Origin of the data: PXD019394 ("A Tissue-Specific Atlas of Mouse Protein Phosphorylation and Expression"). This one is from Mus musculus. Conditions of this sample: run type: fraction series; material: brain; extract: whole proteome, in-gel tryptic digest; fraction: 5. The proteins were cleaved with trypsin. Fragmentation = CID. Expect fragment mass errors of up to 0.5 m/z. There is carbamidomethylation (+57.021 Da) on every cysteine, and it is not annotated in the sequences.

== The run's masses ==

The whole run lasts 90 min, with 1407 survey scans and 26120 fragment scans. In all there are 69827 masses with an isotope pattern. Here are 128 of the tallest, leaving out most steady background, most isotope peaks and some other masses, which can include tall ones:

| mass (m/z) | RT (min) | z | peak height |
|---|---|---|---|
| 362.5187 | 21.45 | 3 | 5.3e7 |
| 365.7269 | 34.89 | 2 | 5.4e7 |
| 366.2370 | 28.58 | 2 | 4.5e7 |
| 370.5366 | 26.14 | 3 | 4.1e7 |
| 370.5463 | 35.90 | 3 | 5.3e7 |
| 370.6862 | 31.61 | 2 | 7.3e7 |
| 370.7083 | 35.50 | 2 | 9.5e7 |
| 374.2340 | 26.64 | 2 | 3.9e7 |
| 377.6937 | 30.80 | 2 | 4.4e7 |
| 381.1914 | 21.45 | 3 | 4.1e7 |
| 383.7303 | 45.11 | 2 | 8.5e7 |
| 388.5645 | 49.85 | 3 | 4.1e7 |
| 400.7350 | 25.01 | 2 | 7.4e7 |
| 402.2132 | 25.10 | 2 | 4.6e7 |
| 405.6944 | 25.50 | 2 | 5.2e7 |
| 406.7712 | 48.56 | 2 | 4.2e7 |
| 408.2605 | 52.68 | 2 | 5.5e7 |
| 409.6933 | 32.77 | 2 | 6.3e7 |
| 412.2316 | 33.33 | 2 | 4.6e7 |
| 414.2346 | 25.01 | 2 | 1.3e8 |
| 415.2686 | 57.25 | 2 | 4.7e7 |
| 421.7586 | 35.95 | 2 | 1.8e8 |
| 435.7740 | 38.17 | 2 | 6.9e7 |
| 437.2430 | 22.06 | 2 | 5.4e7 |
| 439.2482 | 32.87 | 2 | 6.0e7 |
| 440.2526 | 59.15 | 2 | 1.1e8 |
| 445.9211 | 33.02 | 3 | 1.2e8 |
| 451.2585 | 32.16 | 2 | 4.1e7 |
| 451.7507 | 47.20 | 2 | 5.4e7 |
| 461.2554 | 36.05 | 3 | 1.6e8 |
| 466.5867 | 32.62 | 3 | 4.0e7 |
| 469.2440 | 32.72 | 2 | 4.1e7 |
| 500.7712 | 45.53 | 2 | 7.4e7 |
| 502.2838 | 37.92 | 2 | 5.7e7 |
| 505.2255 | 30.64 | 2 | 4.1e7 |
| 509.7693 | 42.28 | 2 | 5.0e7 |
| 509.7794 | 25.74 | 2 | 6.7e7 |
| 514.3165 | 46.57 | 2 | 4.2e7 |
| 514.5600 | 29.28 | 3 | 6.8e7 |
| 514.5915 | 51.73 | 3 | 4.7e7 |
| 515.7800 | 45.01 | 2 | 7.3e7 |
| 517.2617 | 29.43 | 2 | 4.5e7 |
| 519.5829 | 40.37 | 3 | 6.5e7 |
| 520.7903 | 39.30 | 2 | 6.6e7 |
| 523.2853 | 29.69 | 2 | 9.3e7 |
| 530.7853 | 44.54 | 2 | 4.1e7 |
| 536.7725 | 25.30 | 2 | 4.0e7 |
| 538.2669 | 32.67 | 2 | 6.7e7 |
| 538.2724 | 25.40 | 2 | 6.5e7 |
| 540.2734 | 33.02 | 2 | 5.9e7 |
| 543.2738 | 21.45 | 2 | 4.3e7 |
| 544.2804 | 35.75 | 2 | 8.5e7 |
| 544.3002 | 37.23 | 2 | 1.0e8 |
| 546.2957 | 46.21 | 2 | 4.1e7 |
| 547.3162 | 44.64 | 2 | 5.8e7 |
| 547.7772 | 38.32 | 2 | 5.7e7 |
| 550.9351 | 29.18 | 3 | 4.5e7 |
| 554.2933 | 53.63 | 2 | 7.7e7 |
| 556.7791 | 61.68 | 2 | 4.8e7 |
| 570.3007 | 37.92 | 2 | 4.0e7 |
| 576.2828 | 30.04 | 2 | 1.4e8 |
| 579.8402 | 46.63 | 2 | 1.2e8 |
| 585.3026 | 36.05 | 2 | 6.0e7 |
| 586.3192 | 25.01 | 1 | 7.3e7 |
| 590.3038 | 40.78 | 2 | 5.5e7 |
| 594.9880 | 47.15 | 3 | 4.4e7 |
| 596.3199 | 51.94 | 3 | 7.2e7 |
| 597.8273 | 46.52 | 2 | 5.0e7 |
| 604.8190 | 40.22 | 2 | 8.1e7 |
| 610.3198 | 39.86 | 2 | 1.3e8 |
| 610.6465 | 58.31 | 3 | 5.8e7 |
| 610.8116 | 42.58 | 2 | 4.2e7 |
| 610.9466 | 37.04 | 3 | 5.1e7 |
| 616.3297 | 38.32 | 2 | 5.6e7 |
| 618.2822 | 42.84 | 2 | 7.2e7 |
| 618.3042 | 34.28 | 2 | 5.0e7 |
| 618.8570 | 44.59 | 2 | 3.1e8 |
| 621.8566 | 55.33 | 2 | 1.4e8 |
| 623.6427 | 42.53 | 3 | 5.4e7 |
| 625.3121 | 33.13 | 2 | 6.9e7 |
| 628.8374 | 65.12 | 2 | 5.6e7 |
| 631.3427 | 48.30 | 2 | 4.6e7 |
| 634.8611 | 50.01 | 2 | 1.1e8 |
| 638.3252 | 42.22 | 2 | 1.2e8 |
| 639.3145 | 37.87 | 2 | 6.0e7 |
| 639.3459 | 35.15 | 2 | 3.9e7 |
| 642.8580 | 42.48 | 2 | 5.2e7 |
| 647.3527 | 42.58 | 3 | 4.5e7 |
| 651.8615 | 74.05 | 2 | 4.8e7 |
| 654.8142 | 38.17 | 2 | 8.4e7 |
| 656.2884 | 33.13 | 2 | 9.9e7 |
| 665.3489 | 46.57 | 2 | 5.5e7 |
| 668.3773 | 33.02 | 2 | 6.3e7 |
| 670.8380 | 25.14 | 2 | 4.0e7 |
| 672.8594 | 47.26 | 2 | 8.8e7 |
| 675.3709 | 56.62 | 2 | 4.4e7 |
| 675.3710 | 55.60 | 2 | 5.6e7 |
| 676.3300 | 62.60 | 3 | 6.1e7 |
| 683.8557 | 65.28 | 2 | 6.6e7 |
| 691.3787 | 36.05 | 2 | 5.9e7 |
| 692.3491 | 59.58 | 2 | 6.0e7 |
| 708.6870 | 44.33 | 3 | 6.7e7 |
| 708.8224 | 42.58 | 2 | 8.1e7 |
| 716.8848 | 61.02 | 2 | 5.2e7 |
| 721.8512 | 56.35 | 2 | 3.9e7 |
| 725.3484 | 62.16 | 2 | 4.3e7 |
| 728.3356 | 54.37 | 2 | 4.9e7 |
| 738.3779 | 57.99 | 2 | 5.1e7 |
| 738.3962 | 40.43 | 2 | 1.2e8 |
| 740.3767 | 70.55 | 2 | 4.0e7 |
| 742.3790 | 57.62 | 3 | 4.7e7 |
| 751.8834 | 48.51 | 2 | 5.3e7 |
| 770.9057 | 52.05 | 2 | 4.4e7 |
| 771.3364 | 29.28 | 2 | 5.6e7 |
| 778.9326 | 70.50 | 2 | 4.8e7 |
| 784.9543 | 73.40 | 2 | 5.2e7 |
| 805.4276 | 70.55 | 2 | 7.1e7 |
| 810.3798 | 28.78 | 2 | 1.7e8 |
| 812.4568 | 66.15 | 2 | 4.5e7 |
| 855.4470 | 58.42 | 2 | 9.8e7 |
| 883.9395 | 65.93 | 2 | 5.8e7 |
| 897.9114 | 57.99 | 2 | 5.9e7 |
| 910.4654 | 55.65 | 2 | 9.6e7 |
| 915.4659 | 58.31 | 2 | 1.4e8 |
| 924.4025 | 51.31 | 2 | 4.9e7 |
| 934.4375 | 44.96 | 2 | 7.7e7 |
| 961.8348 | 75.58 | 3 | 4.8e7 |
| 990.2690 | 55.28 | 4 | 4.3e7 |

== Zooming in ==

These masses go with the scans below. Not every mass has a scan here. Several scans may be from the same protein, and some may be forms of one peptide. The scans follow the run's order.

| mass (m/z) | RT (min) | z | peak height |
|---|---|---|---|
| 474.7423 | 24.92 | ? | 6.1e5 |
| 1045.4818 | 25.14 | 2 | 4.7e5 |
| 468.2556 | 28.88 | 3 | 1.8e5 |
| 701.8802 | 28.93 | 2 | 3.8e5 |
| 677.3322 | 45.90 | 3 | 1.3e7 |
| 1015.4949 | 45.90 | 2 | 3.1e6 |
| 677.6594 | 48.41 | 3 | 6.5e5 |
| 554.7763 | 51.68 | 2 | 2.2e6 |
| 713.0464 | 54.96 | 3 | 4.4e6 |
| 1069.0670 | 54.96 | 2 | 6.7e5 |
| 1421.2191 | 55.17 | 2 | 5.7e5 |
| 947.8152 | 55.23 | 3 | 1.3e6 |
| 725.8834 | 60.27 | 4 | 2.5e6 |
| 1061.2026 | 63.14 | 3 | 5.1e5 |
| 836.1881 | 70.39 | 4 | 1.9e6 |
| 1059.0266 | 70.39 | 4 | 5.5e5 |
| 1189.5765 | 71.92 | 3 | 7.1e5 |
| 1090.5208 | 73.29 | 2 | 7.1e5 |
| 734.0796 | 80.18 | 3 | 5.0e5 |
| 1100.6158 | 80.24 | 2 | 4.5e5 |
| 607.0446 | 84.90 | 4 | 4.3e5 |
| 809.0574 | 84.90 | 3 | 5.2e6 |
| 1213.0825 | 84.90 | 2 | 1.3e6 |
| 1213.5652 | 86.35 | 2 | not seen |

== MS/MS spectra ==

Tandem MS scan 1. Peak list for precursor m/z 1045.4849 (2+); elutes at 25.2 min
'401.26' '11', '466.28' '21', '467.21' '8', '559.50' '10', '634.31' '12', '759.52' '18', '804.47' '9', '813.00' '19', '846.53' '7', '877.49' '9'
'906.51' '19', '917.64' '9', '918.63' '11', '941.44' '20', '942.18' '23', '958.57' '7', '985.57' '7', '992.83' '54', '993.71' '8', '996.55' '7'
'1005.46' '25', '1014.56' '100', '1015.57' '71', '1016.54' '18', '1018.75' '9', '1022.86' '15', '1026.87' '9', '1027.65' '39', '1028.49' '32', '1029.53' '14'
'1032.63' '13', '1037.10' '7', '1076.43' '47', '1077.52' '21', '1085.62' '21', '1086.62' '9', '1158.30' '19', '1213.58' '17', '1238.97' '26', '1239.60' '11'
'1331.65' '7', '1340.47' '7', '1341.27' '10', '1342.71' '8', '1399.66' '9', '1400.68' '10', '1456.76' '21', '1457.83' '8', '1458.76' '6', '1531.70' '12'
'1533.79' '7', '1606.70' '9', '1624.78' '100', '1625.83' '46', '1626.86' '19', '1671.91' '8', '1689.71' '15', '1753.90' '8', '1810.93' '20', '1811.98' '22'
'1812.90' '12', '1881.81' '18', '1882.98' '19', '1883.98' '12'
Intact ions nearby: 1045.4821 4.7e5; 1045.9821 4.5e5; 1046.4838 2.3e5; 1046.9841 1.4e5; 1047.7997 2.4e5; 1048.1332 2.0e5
Peptide call: HAAGEPAGGEQAPASAESAPER
Match confidence: very strong
From: APC membrane recruitment protein 2 (Amer2, Q8CCJ4)
Peak labels: 401.26 [y3]; 559.50 [y5]; 759.52 [y7]; 846.53 [y8]; 917.64 [y9]; 1014.56 [y10]; 1085.62 [y11]; 1213.58 [y12]; 1342.71 [y13]; 1399.66 [y14]; 1456.76 [y15]; 1624.78 [y17]; 813.00 [y17^2]; 1753.90 [y18]; 1810.93 [y19]; 1881.81 [y20]; 941.44 [y20^2]; 466.28 [b5]; 634.31 [b7]; 877.49 [b10]; 1005.46 [b11]; 1076.43 [b12]; 1331.65 [b15]; 1531.70 [b17]; 1689.71 [b19]; 958.57 [b21^2]; 996.55 [y10-18]; 1671.91 [b19-18]; 467.21 [b5 iso1]; 1015.57 [y10 iso1]; 1077.52 [b12 iso1]; 1086.62 [y11 iso1]; 1400.68 [y14 iso1]; 1457.83 [y15 iso1]; 1625.83 [y17 iso1]; 1811.98 [y19 iso1]; 1882.98 [y20 iso1]

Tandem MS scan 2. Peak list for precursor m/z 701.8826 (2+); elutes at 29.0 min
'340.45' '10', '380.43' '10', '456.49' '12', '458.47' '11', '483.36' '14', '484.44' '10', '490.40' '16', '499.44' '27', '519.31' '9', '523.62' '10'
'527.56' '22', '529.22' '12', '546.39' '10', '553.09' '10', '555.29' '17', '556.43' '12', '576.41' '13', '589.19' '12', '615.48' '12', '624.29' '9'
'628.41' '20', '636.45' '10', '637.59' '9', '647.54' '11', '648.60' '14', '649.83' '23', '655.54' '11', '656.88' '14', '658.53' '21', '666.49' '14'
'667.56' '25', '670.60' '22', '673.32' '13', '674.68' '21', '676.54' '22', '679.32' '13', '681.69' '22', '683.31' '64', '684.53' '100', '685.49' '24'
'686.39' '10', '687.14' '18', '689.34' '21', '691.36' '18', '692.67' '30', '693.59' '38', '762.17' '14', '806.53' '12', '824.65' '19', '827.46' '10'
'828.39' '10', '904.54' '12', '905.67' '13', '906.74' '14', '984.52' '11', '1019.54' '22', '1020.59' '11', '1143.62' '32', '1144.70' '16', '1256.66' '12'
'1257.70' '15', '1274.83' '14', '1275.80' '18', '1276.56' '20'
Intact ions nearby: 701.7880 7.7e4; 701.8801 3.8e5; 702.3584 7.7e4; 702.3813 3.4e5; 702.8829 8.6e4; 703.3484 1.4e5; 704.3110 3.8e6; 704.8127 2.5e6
Peptide call: KGVVDEQASSAALK
Match confidence: very strong
From: Protein phosphatase 1 regulatory subunit 21 (Ppp1r21, Q3TDD9)
Peak labels: 576.41 [y6]; 647.54 [y7]; 904.54 [y9]; 1019.54 [y10]; 1274.83 [y13]; 499.44 [b5]; 628.41 [b6]; 827.46 [b8]; 1143.62 [b12]; 1256.66 [b13]; 1257.70 [y13-17]; 984.52 [b10-17]; 692.67 [p-18^2]; 1020.59 [y10 iso1]; 1144.70 [b12 iso1]

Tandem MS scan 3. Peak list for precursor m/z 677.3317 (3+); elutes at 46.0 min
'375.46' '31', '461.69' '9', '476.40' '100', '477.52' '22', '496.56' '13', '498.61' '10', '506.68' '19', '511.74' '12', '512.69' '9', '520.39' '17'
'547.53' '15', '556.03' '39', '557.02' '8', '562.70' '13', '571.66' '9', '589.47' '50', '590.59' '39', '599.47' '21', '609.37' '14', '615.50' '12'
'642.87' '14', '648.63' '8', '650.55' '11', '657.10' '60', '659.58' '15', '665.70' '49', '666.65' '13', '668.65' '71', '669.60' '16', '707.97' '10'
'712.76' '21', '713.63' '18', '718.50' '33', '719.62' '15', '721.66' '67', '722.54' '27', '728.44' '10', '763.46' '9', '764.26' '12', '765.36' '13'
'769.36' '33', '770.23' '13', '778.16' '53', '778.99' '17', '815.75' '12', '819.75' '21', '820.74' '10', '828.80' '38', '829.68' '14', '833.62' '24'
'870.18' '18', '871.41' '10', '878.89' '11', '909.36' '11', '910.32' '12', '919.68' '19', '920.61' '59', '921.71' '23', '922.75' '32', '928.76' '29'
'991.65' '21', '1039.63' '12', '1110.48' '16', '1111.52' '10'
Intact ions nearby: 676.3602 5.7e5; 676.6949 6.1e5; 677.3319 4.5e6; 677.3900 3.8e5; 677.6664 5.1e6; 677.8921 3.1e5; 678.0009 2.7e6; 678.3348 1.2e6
Peptide call: VNDEHPAYLASDEITTVR
Match confidence: very strong
From: Dynamin-like GTPase OPA1, mitochondrial (Opa1, P58281)
Peak labels: 375.46 [y3]; 476.40 [y4]; 589.47 [y5]; 718.50 [y6]; 833.62 [y7]; 920.61 [y8]; 991.65 [y9]; 496.56 [y9^2]; 909.36 [y16^2]; 763.46 [b7]; 1039.63 [b9]; 520.39 [b9^2]; 556.03 [b10^2]; 599.47 [b11^2]; 657.10 [b12^2]; 721.66 [b13^2]; 778.16 [b14^2]; 828.80 [b15^2]; 928.76 [b17^2]; 648.63 [b12-17^2]; 870.18 [b16-18^2]; 919.68 [b17-18^2]; 477.52 [y4 iso1]; 719.62 [y6 iso1]; 921.71 [y8 iso1]

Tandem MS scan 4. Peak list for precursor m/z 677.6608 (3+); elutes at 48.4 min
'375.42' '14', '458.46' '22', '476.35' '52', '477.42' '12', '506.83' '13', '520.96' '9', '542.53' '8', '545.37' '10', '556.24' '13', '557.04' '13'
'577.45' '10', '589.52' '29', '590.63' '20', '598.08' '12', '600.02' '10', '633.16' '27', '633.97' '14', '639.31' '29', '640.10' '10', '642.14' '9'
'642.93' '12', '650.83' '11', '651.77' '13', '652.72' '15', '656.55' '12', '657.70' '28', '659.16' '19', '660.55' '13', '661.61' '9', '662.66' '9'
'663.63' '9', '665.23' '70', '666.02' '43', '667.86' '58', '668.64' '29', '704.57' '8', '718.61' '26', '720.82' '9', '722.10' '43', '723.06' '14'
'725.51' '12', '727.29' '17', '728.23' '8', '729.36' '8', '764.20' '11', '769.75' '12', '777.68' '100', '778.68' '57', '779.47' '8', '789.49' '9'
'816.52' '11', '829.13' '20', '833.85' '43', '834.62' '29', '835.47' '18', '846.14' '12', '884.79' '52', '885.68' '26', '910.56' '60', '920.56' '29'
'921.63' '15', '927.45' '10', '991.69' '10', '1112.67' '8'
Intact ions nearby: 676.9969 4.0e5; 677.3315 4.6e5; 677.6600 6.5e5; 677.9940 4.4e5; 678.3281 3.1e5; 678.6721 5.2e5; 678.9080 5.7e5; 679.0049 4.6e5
Against scan 3, the neutral mass is about 0.99 Da heavier. Shared peaks include that scan's b13^2, b15^2, y3, y4, y5, y7, y8 and y9.
Peptide call: VN[+0.9840]DEHPAYLASDEITTVR
Match confidence: strong
From: Dynamin-like GTPase OPA1, mitochondrial (Opa1, P58281)
Peak labels: 375.42 [y3]; 476.35 [y4]; 589.52 [y5]; 833.85 [y7]; 920.56 [y8]; 991.69 [y9]; 927.45 [b8]; 520.96 [b9^2]; 600.02 [b11^2]; 657.70 [b12^2]; 722.10 [b13^2]; 829.13 [b15^2]; 816.52 [y7-17]; 910.56 [b8-17]; 718.61 [y6 or y13^2]; 477.42 [y4 iso1]; 921.63 [y8 iso1]

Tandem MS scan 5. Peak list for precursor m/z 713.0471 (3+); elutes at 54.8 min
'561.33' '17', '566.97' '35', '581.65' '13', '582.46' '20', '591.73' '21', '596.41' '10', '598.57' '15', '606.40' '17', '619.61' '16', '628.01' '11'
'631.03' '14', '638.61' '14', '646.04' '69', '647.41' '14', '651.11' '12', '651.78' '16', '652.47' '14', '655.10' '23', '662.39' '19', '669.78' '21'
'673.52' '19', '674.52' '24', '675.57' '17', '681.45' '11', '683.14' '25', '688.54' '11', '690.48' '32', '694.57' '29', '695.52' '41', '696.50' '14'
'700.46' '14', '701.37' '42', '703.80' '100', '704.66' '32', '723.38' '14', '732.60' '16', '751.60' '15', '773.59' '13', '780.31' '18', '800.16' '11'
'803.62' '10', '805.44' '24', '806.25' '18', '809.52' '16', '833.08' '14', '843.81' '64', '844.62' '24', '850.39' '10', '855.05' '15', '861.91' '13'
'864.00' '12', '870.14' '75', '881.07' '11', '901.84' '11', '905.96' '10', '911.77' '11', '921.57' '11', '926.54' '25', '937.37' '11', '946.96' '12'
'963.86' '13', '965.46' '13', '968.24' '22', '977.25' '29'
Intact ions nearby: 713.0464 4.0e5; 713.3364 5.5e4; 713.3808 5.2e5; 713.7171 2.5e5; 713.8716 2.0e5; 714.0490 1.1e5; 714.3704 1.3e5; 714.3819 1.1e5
Peptide call: LATLETEAAQHQAVIDGLTR
Match confidence: very strong
From: Protein phosphatase 1 regulatory subunit 21 (Ppp1r21, Q3TDD9)
Peak labels: 561.33 [y5]; 773.59 [y7]; 619.61 [y11^2]; 655.10 [y12^2]; 690.48 [y13^2]; 805.44 [y15^2]; 870.14 [y16^2]; 926.54 [y17^2]; 977.25 [y18^2]; 647.41 [b12^2]; 683.14 [b13^2]; 732.60 [b14^2]

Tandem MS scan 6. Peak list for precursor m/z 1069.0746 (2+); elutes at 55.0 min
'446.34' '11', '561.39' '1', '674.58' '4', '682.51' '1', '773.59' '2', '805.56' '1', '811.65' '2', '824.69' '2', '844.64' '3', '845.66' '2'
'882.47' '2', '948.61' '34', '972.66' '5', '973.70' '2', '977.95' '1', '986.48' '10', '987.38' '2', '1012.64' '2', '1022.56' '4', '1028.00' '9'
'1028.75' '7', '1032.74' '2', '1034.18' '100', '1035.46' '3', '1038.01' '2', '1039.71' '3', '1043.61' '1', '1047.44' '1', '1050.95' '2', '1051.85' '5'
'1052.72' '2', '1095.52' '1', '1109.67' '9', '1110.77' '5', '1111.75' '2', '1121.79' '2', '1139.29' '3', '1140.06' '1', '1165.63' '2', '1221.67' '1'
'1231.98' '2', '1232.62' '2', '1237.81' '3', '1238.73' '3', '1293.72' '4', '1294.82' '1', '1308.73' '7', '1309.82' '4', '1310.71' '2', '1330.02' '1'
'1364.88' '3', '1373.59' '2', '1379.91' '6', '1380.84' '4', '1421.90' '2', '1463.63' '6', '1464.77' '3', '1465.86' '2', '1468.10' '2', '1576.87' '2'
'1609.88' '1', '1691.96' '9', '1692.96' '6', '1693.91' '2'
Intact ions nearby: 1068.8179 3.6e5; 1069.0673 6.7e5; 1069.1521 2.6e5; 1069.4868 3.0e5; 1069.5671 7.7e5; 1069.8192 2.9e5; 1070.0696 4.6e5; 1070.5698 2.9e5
Peptide call: LATLETEAAQHQAVIDGLTR
Match confidence: strong
From: Protein phosphatase 1 regulatory subunit 21 (Ppp1r21, Q3TDD9)
Peak labels: 446.34 [y4]; 561.39 [y5]; 674.58 [y6]; 773.59 [y7]; 844.64 [y8]; 972.66 [y9]; 1109.67 [y10]; 1237.81 [y11]; 1308.73 [y12]; 1379.91 [y13]; 1012.64 [y19^2]; 1293.72 [b12]; 1364.88 [b13]; 1691.96 [b16]; 845.66 [y8 iso1]; 973.70 [y9 iso1]; 1110.77 [y10 iso1]; 1238.73 [y11 iso1]; 1294.82 [b12 iso1]; 1309.82 [y12 iso1]; 1380.84 [y13 iso1]; 1692.96 [b16 iso1]

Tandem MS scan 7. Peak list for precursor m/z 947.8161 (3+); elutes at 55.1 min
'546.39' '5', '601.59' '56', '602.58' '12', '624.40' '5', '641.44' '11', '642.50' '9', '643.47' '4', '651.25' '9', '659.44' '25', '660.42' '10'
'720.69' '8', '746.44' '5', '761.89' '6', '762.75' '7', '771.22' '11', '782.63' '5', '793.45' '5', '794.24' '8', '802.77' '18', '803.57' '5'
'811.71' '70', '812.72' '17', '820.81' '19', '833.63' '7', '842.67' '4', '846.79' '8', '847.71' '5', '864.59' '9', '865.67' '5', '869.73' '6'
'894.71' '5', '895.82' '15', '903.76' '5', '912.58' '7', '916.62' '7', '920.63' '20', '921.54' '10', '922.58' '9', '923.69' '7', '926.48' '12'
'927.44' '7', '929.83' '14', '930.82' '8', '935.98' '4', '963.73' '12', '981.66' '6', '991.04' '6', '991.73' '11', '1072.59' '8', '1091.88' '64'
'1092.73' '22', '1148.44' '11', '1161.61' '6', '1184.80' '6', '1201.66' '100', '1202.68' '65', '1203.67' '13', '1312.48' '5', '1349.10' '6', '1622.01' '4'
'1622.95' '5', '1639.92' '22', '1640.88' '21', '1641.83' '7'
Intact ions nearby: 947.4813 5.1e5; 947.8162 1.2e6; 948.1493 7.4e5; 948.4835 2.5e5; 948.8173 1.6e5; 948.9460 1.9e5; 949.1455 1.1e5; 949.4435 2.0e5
Peptide call: GTTSAQLPGLAQENATVPIASSQEEAAAK with an M+1 precursor
Match confidence: very weak
Could also be: GTTSAQLPGLAQEN[+0.9840]ATVPIASSQEEAAAK, very weak; GTTSAQLPGLAQ[+0.9840]ENATVPIASSQEEAAAK, very weak
From: Protein phosphatase 1 regulatory subunit 21 (Ppp1r21, Q3TDD9), if the peptide is right
Peak labels (best match): 746.44 [y7]; 833.63 [y8]; 920.63 [y9]; 991.73 [y10]; 1201.66 [y12]; 601.59 [y12^2]; 651.25 [y13^2]; 794.24 [y16^2]; 1091.88 [y22^2]; 1148.44 [y23^2]; 546.39 [b6]; 659.44 [b7]; 926.48 [b10]; 720.69 [b15^2]; 771.22 [b16^2]; 1639.92 [b17]; 820.81 [b17^2]; 1312.48 [b27^2]; 641.44 [b7-18]; 1622.95 [b17-17]; 811.71 [b17-18^2]; 916.62 [b19-18^2]; 660.42 [b7 iso1]; 921.54 [y9 iso1]; 927.44 [b10 iso1]; 1202.68 [y12 iso1]; 1640.88 [b17 iso1]

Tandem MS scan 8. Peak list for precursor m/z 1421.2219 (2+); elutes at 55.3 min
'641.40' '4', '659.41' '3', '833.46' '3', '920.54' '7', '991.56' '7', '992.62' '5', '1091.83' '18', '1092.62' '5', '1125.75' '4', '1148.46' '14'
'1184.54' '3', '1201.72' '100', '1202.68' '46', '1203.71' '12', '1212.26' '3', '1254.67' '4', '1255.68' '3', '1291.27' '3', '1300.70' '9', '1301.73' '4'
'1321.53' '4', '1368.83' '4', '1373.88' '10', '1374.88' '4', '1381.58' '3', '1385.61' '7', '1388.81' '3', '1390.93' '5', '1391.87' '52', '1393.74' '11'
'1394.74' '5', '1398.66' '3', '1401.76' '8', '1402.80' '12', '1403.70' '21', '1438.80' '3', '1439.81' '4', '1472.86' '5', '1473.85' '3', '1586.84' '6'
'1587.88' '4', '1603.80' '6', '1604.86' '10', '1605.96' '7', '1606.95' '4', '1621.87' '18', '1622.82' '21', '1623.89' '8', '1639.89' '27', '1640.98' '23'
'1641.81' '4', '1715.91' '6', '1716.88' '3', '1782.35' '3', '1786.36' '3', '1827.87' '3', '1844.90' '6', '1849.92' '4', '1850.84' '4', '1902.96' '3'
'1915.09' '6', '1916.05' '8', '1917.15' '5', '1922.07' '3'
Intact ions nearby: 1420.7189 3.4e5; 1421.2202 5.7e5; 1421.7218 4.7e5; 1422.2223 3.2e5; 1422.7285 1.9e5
Peptide call: GTTSAQLPGLAQENATVPIASSQEEAAAK with an M+1 precursor
Match confidence: very strong
From: Protein phosphatase 1 regulatory subunit 21 (Ppp1r21, Q3TDD9)
Peak labels: 833.46 [y8]; 920.54 [y9]; 991.56 [y10]; 1201.72 [y12]; 1300.70 [y13]; 1401.76 [y14]; 1472.86 [y15]; 1586.84 [y16]; 1715.91 [y17]; 1915.09 [y19]; 1091.83 [y22^2]; 1148.46 [y23^2]; 1212.26 [y24^2]; 1291.27 [y26^2]; 659.41 [b7]; 1125.75 [b12]; 1254.67 [b13]; 1368.83 [b14]; 1439.81 [b15]; 1639.89 [b17]; 1849.92 [b19]; 641.40 [b7-18]; 1621.87 [b17-18]; 1622.82 [b17-17]; 992.62 [y10 iso1]; 1202.68 [y12 iso1]; 1255.68 [b13 iso1]; 1301.73 [y13 iso1]; 1473.85 [y15 iso1]; 1587.88 [y16 iso1]; 1623.89 [b17-17 iso1]; 1640.98 [b17 iso1]; 1716.88 [y17 iso1]; 1850.84 [b19 iso1]; 1916.05 [y19 iso1]

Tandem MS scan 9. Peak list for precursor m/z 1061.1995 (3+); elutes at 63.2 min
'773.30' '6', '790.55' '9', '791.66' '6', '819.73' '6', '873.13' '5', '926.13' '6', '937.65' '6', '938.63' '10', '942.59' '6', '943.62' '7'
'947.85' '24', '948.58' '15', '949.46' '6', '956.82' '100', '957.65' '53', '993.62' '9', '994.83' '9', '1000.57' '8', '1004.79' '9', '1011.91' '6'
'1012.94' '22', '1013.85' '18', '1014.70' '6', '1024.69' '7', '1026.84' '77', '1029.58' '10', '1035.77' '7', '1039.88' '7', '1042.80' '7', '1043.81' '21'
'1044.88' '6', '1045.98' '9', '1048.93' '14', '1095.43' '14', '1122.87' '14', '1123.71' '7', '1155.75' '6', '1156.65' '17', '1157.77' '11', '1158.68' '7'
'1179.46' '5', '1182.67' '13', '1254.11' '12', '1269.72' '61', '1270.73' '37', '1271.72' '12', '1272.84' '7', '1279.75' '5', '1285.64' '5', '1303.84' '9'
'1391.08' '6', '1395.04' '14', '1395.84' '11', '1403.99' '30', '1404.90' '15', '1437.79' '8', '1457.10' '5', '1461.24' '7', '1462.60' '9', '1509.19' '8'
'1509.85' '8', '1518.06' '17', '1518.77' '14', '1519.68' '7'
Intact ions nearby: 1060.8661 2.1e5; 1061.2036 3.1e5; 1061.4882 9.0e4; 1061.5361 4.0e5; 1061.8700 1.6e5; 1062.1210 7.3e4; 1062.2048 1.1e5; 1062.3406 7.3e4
Peptide call: VSTHVIENIYLPAAQTM[+15.9949]N[+0.9840]SGTFNTTVDIK
Match confidence: weak
Could also be: VSTHVIENIYLPAAQ[+0.9840]TM[+15.9949]NSGTFNTTVDIK, very weak; VSTHVIENIYLPAAQTM[+15.9949]NSGTFNTTVDIK with an M+1 precursor, very weak
From: Dynamin-like GTPase OPA1, mitochondrial (Opa1, P58281)
Peak labels (best match): 790.55 [y7]; 937.65 [y8]; 1182.67 [y11]; 873.13 [y16^2]; 956.82 [y18^2]; 993.62 [b9]; 1156.65 [b10]; 1269.72 [b11]; 1437.79 [b13]; 1000.57 [b18^2]; 1279.75 [y12-18]; 1095.43 [y10 or y20^2]; 1157.77 [b10 iso1]; 1270.73 [b11 iso1]

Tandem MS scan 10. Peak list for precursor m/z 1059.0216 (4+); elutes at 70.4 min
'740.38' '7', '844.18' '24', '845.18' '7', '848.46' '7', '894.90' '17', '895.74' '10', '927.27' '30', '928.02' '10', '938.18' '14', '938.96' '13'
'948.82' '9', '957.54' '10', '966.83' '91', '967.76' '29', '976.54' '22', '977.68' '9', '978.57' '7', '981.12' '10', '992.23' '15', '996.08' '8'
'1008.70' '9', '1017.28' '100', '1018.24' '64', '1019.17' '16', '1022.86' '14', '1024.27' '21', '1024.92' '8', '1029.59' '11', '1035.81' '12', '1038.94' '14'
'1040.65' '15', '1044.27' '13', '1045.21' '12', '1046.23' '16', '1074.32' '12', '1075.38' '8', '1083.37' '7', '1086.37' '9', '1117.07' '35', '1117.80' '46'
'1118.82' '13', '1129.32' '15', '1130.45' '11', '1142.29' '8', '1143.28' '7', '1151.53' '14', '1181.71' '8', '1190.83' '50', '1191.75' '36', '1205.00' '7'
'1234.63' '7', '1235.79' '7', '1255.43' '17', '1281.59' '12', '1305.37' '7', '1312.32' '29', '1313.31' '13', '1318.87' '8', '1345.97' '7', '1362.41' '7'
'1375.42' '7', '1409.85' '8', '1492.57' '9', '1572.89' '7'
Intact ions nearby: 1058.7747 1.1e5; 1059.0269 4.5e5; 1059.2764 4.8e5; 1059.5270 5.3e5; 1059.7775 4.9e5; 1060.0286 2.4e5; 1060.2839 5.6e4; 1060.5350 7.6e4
Peptide call: MFILDKVEGDTCSLN[+0.9840]EFSITGSTYAPIGEVQKDDKPVK
Match confidence: weak
Could also be: MFILDKVEGDTCSLNEFSITGSTYAPIGEVQKDDKPVK with an M+1 precursor, very weak
The 1 Da shift has two readings: isotope or deamidation.
From: Sarcoplasmic/endoplasmic reticulum calcium ATPase 2 (Atp2a2, O55143), if the peptide is right
Peak labels (best match): 957.54 [y8]; 844.18 [y15^2]; 938.18 [y17^2]; 966.83 [y18^2]; 1017.28 [y19^2]; 1117.07 [y21^2]; 1190.83 [y22^2]; 1255.43 [y23^2]; 1281.59 [y35^3]; 976.54 [b8]; 1409.85 [b12]; 1151.53 [b20^2]; 977.68 [b8 iso1]

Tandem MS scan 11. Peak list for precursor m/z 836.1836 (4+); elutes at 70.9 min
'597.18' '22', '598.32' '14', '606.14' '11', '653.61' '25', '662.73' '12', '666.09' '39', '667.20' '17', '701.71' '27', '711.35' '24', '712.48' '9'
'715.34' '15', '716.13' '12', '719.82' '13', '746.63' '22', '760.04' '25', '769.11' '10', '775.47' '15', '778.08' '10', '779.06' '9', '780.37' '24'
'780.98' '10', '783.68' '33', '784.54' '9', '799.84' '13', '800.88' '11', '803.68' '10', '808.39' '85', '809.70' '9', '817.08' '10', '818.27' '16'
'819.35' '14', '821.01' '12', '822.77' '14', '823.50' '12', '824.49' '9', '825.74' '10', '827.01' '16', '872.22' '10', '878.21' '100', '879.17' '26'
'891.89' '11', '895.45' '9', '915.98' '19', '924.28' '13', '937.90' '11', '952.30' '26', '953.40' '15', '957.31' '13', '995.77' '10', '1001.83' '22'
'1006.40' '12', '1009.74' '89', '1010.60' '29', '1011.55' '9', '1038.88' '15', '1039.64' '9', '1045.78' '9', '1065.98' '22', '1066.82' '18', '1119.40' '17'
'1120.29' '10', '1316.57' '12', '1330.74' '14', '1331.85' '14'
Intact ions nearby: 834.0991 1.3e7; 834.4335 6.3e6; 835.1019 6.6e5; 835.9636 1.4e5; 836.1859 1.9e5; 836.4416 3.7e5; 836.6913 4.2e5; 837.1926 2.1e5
Peptide call: IPEEELPPISPEHSVEEVHQAVLNLHSIAK
Match confidence: strong
From: DIS3-like exonuclease 2 (Dis3l2, Q8CI75)
Peak labels: 895.45 [y8]; 1330.74 [y12]; 666.09 [y12^2]; 1119.40 [y20^2]; 878.21 [y24^3]; 711.35 [b6]; 808.39 [b7]; 957.31 [b17^2]; 783.68 [b21^3]; 1006.40 [b18^2 or y18^2]; 712.48 [b6 iso1]; 1331.85 [y12 iso1]

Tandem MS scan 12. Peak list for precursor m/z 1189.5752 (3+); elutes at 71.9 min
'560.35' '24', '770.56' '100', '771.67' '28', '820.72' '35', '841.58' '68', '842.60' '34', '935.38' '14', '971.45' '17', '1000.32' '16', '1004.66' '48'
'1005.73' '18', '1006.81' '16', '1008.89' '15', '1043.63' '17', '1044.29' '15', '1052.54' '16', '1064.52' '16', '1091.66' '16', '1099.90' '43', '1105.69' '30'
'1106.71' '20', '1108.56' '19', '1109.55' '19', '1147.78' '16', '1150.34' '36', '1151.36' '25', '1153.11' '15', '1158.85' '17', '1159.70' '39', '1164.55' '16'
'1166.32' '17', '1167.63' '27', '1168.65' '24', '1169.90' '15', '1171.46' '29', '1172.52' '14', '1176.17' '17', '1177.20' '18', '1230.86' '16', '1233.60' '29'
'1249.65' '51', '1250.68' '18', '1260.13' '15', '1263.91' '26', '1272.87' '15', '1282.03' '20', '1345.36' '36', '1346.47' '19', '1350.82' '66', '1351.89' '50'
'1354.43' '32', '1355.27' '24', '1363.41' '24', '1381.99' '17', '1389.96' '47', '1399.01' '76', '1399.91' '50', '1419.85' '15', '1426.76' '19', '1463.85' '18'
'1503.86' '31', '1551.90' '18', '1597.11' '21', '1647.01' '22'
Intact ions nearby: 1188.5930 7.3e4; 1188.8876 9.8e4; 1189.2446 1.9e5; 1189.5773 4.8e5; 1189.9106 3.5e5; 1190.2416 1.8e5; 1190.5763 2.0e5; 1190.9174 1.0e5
Peptide call: M[+15.9949]FILDKVEGDTCSLN[+0.9840]EFSITGSTYAPIGEVQK
Match confidence: moderate
Could also be: M[+15.9949]FILDKVEGDTCSLNEFSITGSTYAPIGEVQK with an M+1 precursor, very weak
The 1 Da shift has two readings: isotope or deamidation.
From: Sarcoplasmic/endoplasmic reticulum calcium ATPase 2 (Atp2a2, O55143), if the peptide is right
Peak labels (best match): 560.35 [y5]; 770.56 [y7]; 841.58 [y8]; 1004.66 [y9]; 1105.69 [y10]; 1249.65 [y12]; 1350.82 [y13]; 1463.85 [y14]; 971.45 [y18^2]; 1091.66 [y30^3]; 1164.55 [b10]; 935.38 [b16^2]; 1052.54 [b18^2]; 1159.70 [b20^2]; 1282.03 [b23^2]; 1399.01 [b25^2]; 1647.01 [b30^2]; 1043.63 [b18-18^2]; 771.67 [y7 iso1]; 842.60 [y8 iso1]; 1005.73 [y9 iso1]; 1106.71 [y10 iso1]; 1250.68 [y12 iso1]; 1351.89 [y13 iso1]

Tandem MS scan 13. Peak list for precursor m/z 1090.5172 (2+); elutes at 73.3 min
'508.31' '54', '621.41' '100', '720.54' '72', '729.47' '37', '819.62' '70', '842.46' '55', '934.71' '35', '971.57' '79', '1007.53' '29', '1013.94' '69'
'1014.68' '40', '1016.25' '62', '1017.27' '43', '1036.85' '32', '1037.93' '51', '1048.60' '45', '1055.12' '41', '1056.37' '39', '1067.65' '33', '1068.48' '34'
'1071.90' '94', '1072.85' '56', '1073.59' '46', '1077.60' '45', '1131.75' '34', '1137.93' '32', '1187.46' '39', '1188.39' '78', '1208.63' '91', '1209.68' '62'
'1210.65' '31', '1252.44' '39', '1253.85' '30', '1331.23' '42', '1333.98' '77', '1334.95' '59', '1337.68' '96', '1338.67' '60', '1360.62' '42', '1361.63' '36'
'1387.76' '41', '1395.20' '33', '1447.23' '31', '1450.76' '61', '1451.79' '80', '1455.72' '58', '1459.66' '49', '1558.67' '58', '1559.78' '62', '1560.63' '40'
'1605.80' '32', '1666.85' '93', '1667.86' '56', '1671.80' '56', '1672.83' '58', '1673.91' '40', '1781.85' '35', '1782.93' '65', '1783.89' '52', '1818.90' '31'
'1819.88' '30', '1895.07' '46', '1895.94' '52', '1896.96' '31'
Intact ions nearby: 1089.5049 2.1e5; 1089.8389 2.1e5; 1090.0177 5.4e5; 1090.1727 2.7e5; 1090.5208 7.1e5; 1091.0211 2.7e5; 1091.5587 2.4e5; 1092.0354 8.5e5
Peptide call: HFIDSELECNDVVLFWR with an M+1 precursor
Match confidence: very strong
From: Dynamin-like GTPase OPA1, mitochondrial (Opa1, P58281)
Peak labels: 508.31 [y3]; 621.41 [y4]; 720.54 [y5]; 819.62 [y6]; 934.71 [y7]; 1048.60 [y8]; 1208.63 [y9]; 1337.68 [y10]; 1450.76 [y11]; 1666.85 [y13]; 1781.85 [y14]; 1895.07 [y15]; 729.47 [b6]; 842.46 [b7]; 971.57 [b8]; 1360.62 [b11]; 1459.66 [b12]; 1558.67 [b13]; 1671.80 [b14]; 1818.90 [b15]; 1209.68 [y9 iso1]; 1338.67 [y10 iso1]; 1361.63 [b11 iso1]; 1559.78 [b13 iso1]; 1667.86 [y13 iso1]; 1672.83 [b14 iso1]; 1819.88 [b15 iso1]; 1895.94 [y15 iso1]

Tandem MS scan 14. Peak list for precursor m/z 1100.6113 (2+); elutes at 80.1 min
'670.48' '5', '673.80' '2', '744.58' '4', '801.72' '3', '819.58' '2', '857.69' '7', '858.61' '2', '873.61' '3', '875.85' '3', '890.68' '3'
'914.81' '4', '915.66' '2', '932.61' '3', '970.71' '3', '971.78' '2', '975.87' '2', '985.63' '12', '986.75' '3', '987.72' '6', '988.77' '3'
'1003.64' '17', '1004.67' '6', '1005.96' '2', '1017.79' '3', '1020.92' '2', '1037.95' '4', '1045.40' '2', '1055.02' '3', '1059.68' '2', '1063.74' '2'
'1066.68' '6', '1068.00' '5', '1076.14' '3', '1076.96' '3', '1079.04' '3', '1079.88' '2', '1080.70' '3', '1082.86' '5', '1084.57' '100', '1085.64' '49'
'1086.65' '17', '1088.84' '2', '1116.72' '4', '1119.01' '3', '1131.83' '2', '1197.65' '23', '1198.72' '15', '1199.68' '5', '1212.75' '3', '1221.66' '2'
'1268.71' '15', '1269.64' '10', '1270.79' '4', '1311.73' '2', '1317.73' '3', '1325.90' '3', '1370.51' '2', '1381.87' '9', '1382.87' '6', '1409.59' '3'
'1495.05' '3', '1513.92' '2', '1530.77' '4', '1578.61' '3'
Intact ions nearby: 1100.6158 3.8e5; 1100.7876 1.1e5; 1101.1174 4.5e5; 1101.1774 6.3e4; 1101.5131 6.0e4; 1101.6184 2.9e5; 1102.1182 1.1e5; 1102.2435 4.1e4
Peptide call: LQTYVTLLALPSTEPDGLLR
Match confidence: strong
From: Protein phosphatase 1 regulatory subunit 21 (Ppp1r21, Q3TDD9)
Peak labels: 670.48 [y6]; 1084.57 [y10]; 1197.65 [y11]; 1268.71 [y12]; 1381.87 [y13]; 819.58 [b7]; 932.61 [b8]; 1003.64 [b9]; 1116.72 [b10]; 1066.68 [y10-18]; 985.63 [b9-18]; 1513.92 [b14-17]; 1004.67 [b9 iso1]; 1085.64 [y10 iso1]; 1198.72 [y11 iso1]; 1269.64 [y12 iso1]; 1382.87 [y13 iso1]

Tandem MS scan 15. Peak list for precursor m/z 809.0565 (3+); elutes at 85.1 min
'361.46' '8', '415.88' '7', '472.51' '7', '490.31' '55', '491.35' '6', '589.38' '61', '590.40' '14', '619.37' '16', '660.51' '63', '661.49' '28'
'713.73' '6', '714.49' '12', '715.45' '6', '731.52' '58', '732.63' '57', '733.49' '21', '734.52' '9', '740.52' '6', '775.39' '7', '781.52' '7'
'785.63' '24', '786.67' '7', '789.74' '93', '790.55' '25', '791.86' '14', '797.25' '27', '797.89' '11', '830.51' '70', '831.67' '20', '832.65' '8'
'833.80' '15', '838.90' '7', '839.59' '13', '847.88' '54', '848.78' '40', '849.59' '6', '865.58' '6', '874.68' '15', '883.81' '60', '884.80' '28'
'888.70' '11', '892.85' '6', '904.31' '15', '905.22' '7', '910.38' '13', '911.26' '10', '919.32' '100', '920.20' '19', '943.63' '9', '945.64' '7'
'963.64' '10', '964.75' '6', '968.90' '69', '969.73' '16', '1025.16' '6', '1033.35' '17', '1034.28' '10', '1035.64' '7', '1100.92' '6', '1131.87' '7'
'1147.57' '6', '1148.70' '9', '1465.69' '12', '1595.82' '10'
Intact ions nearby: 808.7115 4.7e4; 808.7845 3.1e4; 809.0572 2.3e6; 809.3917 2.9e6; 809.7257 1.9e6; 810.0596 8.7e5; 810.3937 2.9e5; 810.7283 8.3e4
Peptide call: TASEMVLADDNFSTIVAAVEEGR
Match confidence: very strong
From: Sarcoplasmic/endoplasmic reticulum calcium ATPase 2 (Atp2a2, O55143) (or a close relative)
Peak labels: 361.46 [y3]; 490.31 [y4]; 589.38 [y5]; 660.51 [y6]; 731.52 [y7]; 830.51 [y8]; 415.88 [y8^2]; 943.63 [y9]; 472.51 [y9^2]; 1131.87 [y11]; 904.31 [y17^2]; 619.37 [b6]; 1147.57 [b11]; 1595.82 [b15]; 883.81 [b17^2]; 919.32 [b18^2]; 968.90 [b19^2]; 1033.35 [b20^2]; 1465.69 [b14-17]; 789.74 [b15-18^2]; 874.68 [b17-18^2]; 775.39 [a8]; 714.49 [b7-18 or y7-17]; 847.88 [b16^2 or y16^2]; 491.35 [y4 iso1]; 590.40 [y5 iso1]; 661.49 [y6 iso1]; 831.67 [y8 iso1]

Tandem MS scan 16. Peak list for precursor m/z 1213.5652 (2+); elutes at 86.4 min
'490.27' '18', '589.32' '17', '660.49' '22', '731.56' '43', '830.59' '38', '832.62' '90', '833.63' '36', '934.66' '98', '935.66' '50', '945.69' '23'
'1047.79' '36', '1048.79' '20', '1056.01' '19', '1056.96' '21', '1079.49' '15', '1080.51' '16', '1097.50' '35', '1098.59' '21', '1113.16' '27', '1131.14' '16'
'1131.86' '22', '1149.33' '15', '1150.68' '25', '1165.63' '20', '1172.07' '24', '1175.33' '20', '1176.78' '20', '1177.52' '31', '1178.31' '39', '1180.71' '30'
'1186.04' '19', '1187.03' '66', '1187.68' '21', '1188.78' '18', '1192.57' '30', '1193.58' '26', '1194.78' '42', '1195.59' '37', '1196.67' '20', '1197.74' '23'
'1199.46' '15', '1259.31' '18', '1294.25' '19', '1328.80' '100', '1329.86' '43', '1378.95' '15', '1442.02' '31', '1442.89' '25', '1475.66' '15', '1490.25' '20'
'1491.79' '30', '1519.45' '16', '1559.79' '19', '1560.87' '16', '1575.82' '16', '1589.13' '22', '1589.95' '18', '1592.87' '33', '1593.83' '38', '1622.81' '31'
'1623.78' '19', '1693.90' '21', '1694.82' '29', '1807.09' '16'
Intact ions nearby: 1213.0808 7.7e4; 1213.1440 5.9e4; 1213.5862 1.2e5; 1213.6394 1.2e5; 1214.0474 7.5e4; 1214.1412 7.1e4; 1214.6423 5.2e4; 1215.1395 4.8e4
Peptide call: TASEMVLADDNFSTIVAAVEEGR with an M+1 precursor
Match confidence: moderate
From: Sarcoplasmic/endoplasmic reticulum calcium ATPase 2 (Atp2a2, O55143) (or a close relative), if the peptide is right
Peak labels: 490.27 [y4]; 589.32 [y5]; 660.49 [y6]; 731.56 [y7]; 830.59 [y8]; 1131.86 [y11]; 1622.81 [y15]; 1693.90 [y16]; 1807.09 [y17]; 1694.82 [b16]; 1623.78 [y15 iso1]

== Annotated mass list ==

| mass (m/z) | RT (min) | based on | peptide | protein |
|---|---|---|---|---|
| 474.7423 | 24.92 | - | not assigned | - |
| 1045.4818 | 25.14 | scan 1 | HAAGEPAGGEQAPASAESAPER | Amer2 |
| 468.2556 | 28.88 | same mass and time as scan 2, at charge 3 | KGVVDEQASSAALK | Ppp1r21 |
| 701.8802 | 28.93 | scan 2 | KGVVDEQASSAALK | Ppp1r21 |
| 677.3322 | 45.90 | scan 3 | VNDEHPAYLASDEITTVR | Opa1 |
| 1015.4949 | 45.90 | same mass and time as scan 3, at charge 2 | VNDEHPAYLASDEITTVR | Opa1 |
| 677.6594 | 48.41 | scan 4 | VN[+0.9840]DEHPAYLASDEITTVR | Opa1 |
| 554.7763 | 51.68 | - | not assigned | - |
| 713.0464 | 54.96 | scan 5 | LATLETEAAQHQAVIDGLTR | Ppp1r21 |
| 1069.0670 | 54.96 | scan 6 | LATLETEAAQHQAVIDGLTR | Ppp1r21 |
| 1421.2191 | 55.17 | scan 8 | GTTSAQLPGLAQENATVPIASSQEEAAAK with an M+1 precursor | Ppp1r21 |
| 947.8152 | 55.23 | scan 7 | GTTSAQLPGLAQENATVPIASSQEEAAAK with an M+1 precursor (only a guess) | Ppp1r21, if the peptide is right |
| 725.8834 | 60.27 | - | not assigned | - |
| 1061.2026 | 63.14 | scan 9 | VSTHVIENIYLPAAQTM[+15.9949]N[+0.9840]SGTFNTTVDIK (modification uncertain) | Opa1 |
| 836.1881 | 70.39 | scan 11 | IPEEELPPISPEHSVEEVHQAVLNLHSIAK | Dis3l2 |
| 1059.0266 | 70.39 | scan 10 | MFILDKVEGDTCSLN[+0.9840]EFSITGSTYAPIGEVQKDDKPVK (only a guess) | Atp2a2, if the peptide is right |
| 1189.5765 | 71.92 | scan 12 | M[+15.9949]FILDKVEGDTCSLN[+0.9840]EFSITGSTYAPIGEVQK (uncertain) | Atp2a2, if the peptide is right |
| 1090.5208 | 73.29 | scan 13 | HFIDSELECNDVVLFWR with an M+1 precursor | Opa1 |
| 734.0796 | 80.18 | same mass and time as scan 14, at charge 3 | LQTYVTLLALPSTEPDGLLR | Ppp1r21 |
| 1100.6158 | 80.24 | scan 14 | LQTYVTLLALPSTEPDGLLR | Ppp1r21 |
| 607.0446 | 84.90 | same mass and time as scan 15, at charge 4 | TASEMVLADDNFSTIVAAVEEGR | Atp2a2 (or a close relative) |
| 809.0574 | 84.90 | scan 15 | TASEMVLADDNFSTIVAAVEEGR | Atp2a2 (or a close relative) |
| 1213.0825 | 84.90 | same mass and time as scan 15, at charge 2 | TASEMVLADDNFSTIVAAVEEGR | Atp2a2 (or a close relative) |
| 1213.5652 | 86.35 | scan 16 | TASEMVLADDNFSTIVAAVEEGR with an M+1 precursor (uncertain) | Atp2a2 (or a close relative), if the peptide is right |

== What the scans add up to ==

- Scans 2, 5, 6, 8 and 14: 4 peptides of Protein phosphatase 1 regulatory subunit 21 (Ppp1r21, Q3TDD9). These scans cover residues 29-42, 144-163, 398-417 and 606-634 of its 780 residues. Scan 7 may belong here too.
- Scans 3, 4, 9 and 13: 3 peptides of Dynamin-like GTPase OPA1, mitochondrial (Opa1, P58281). These scans cover residues 628-656, 801-818 and 866-882 of its 960 residues.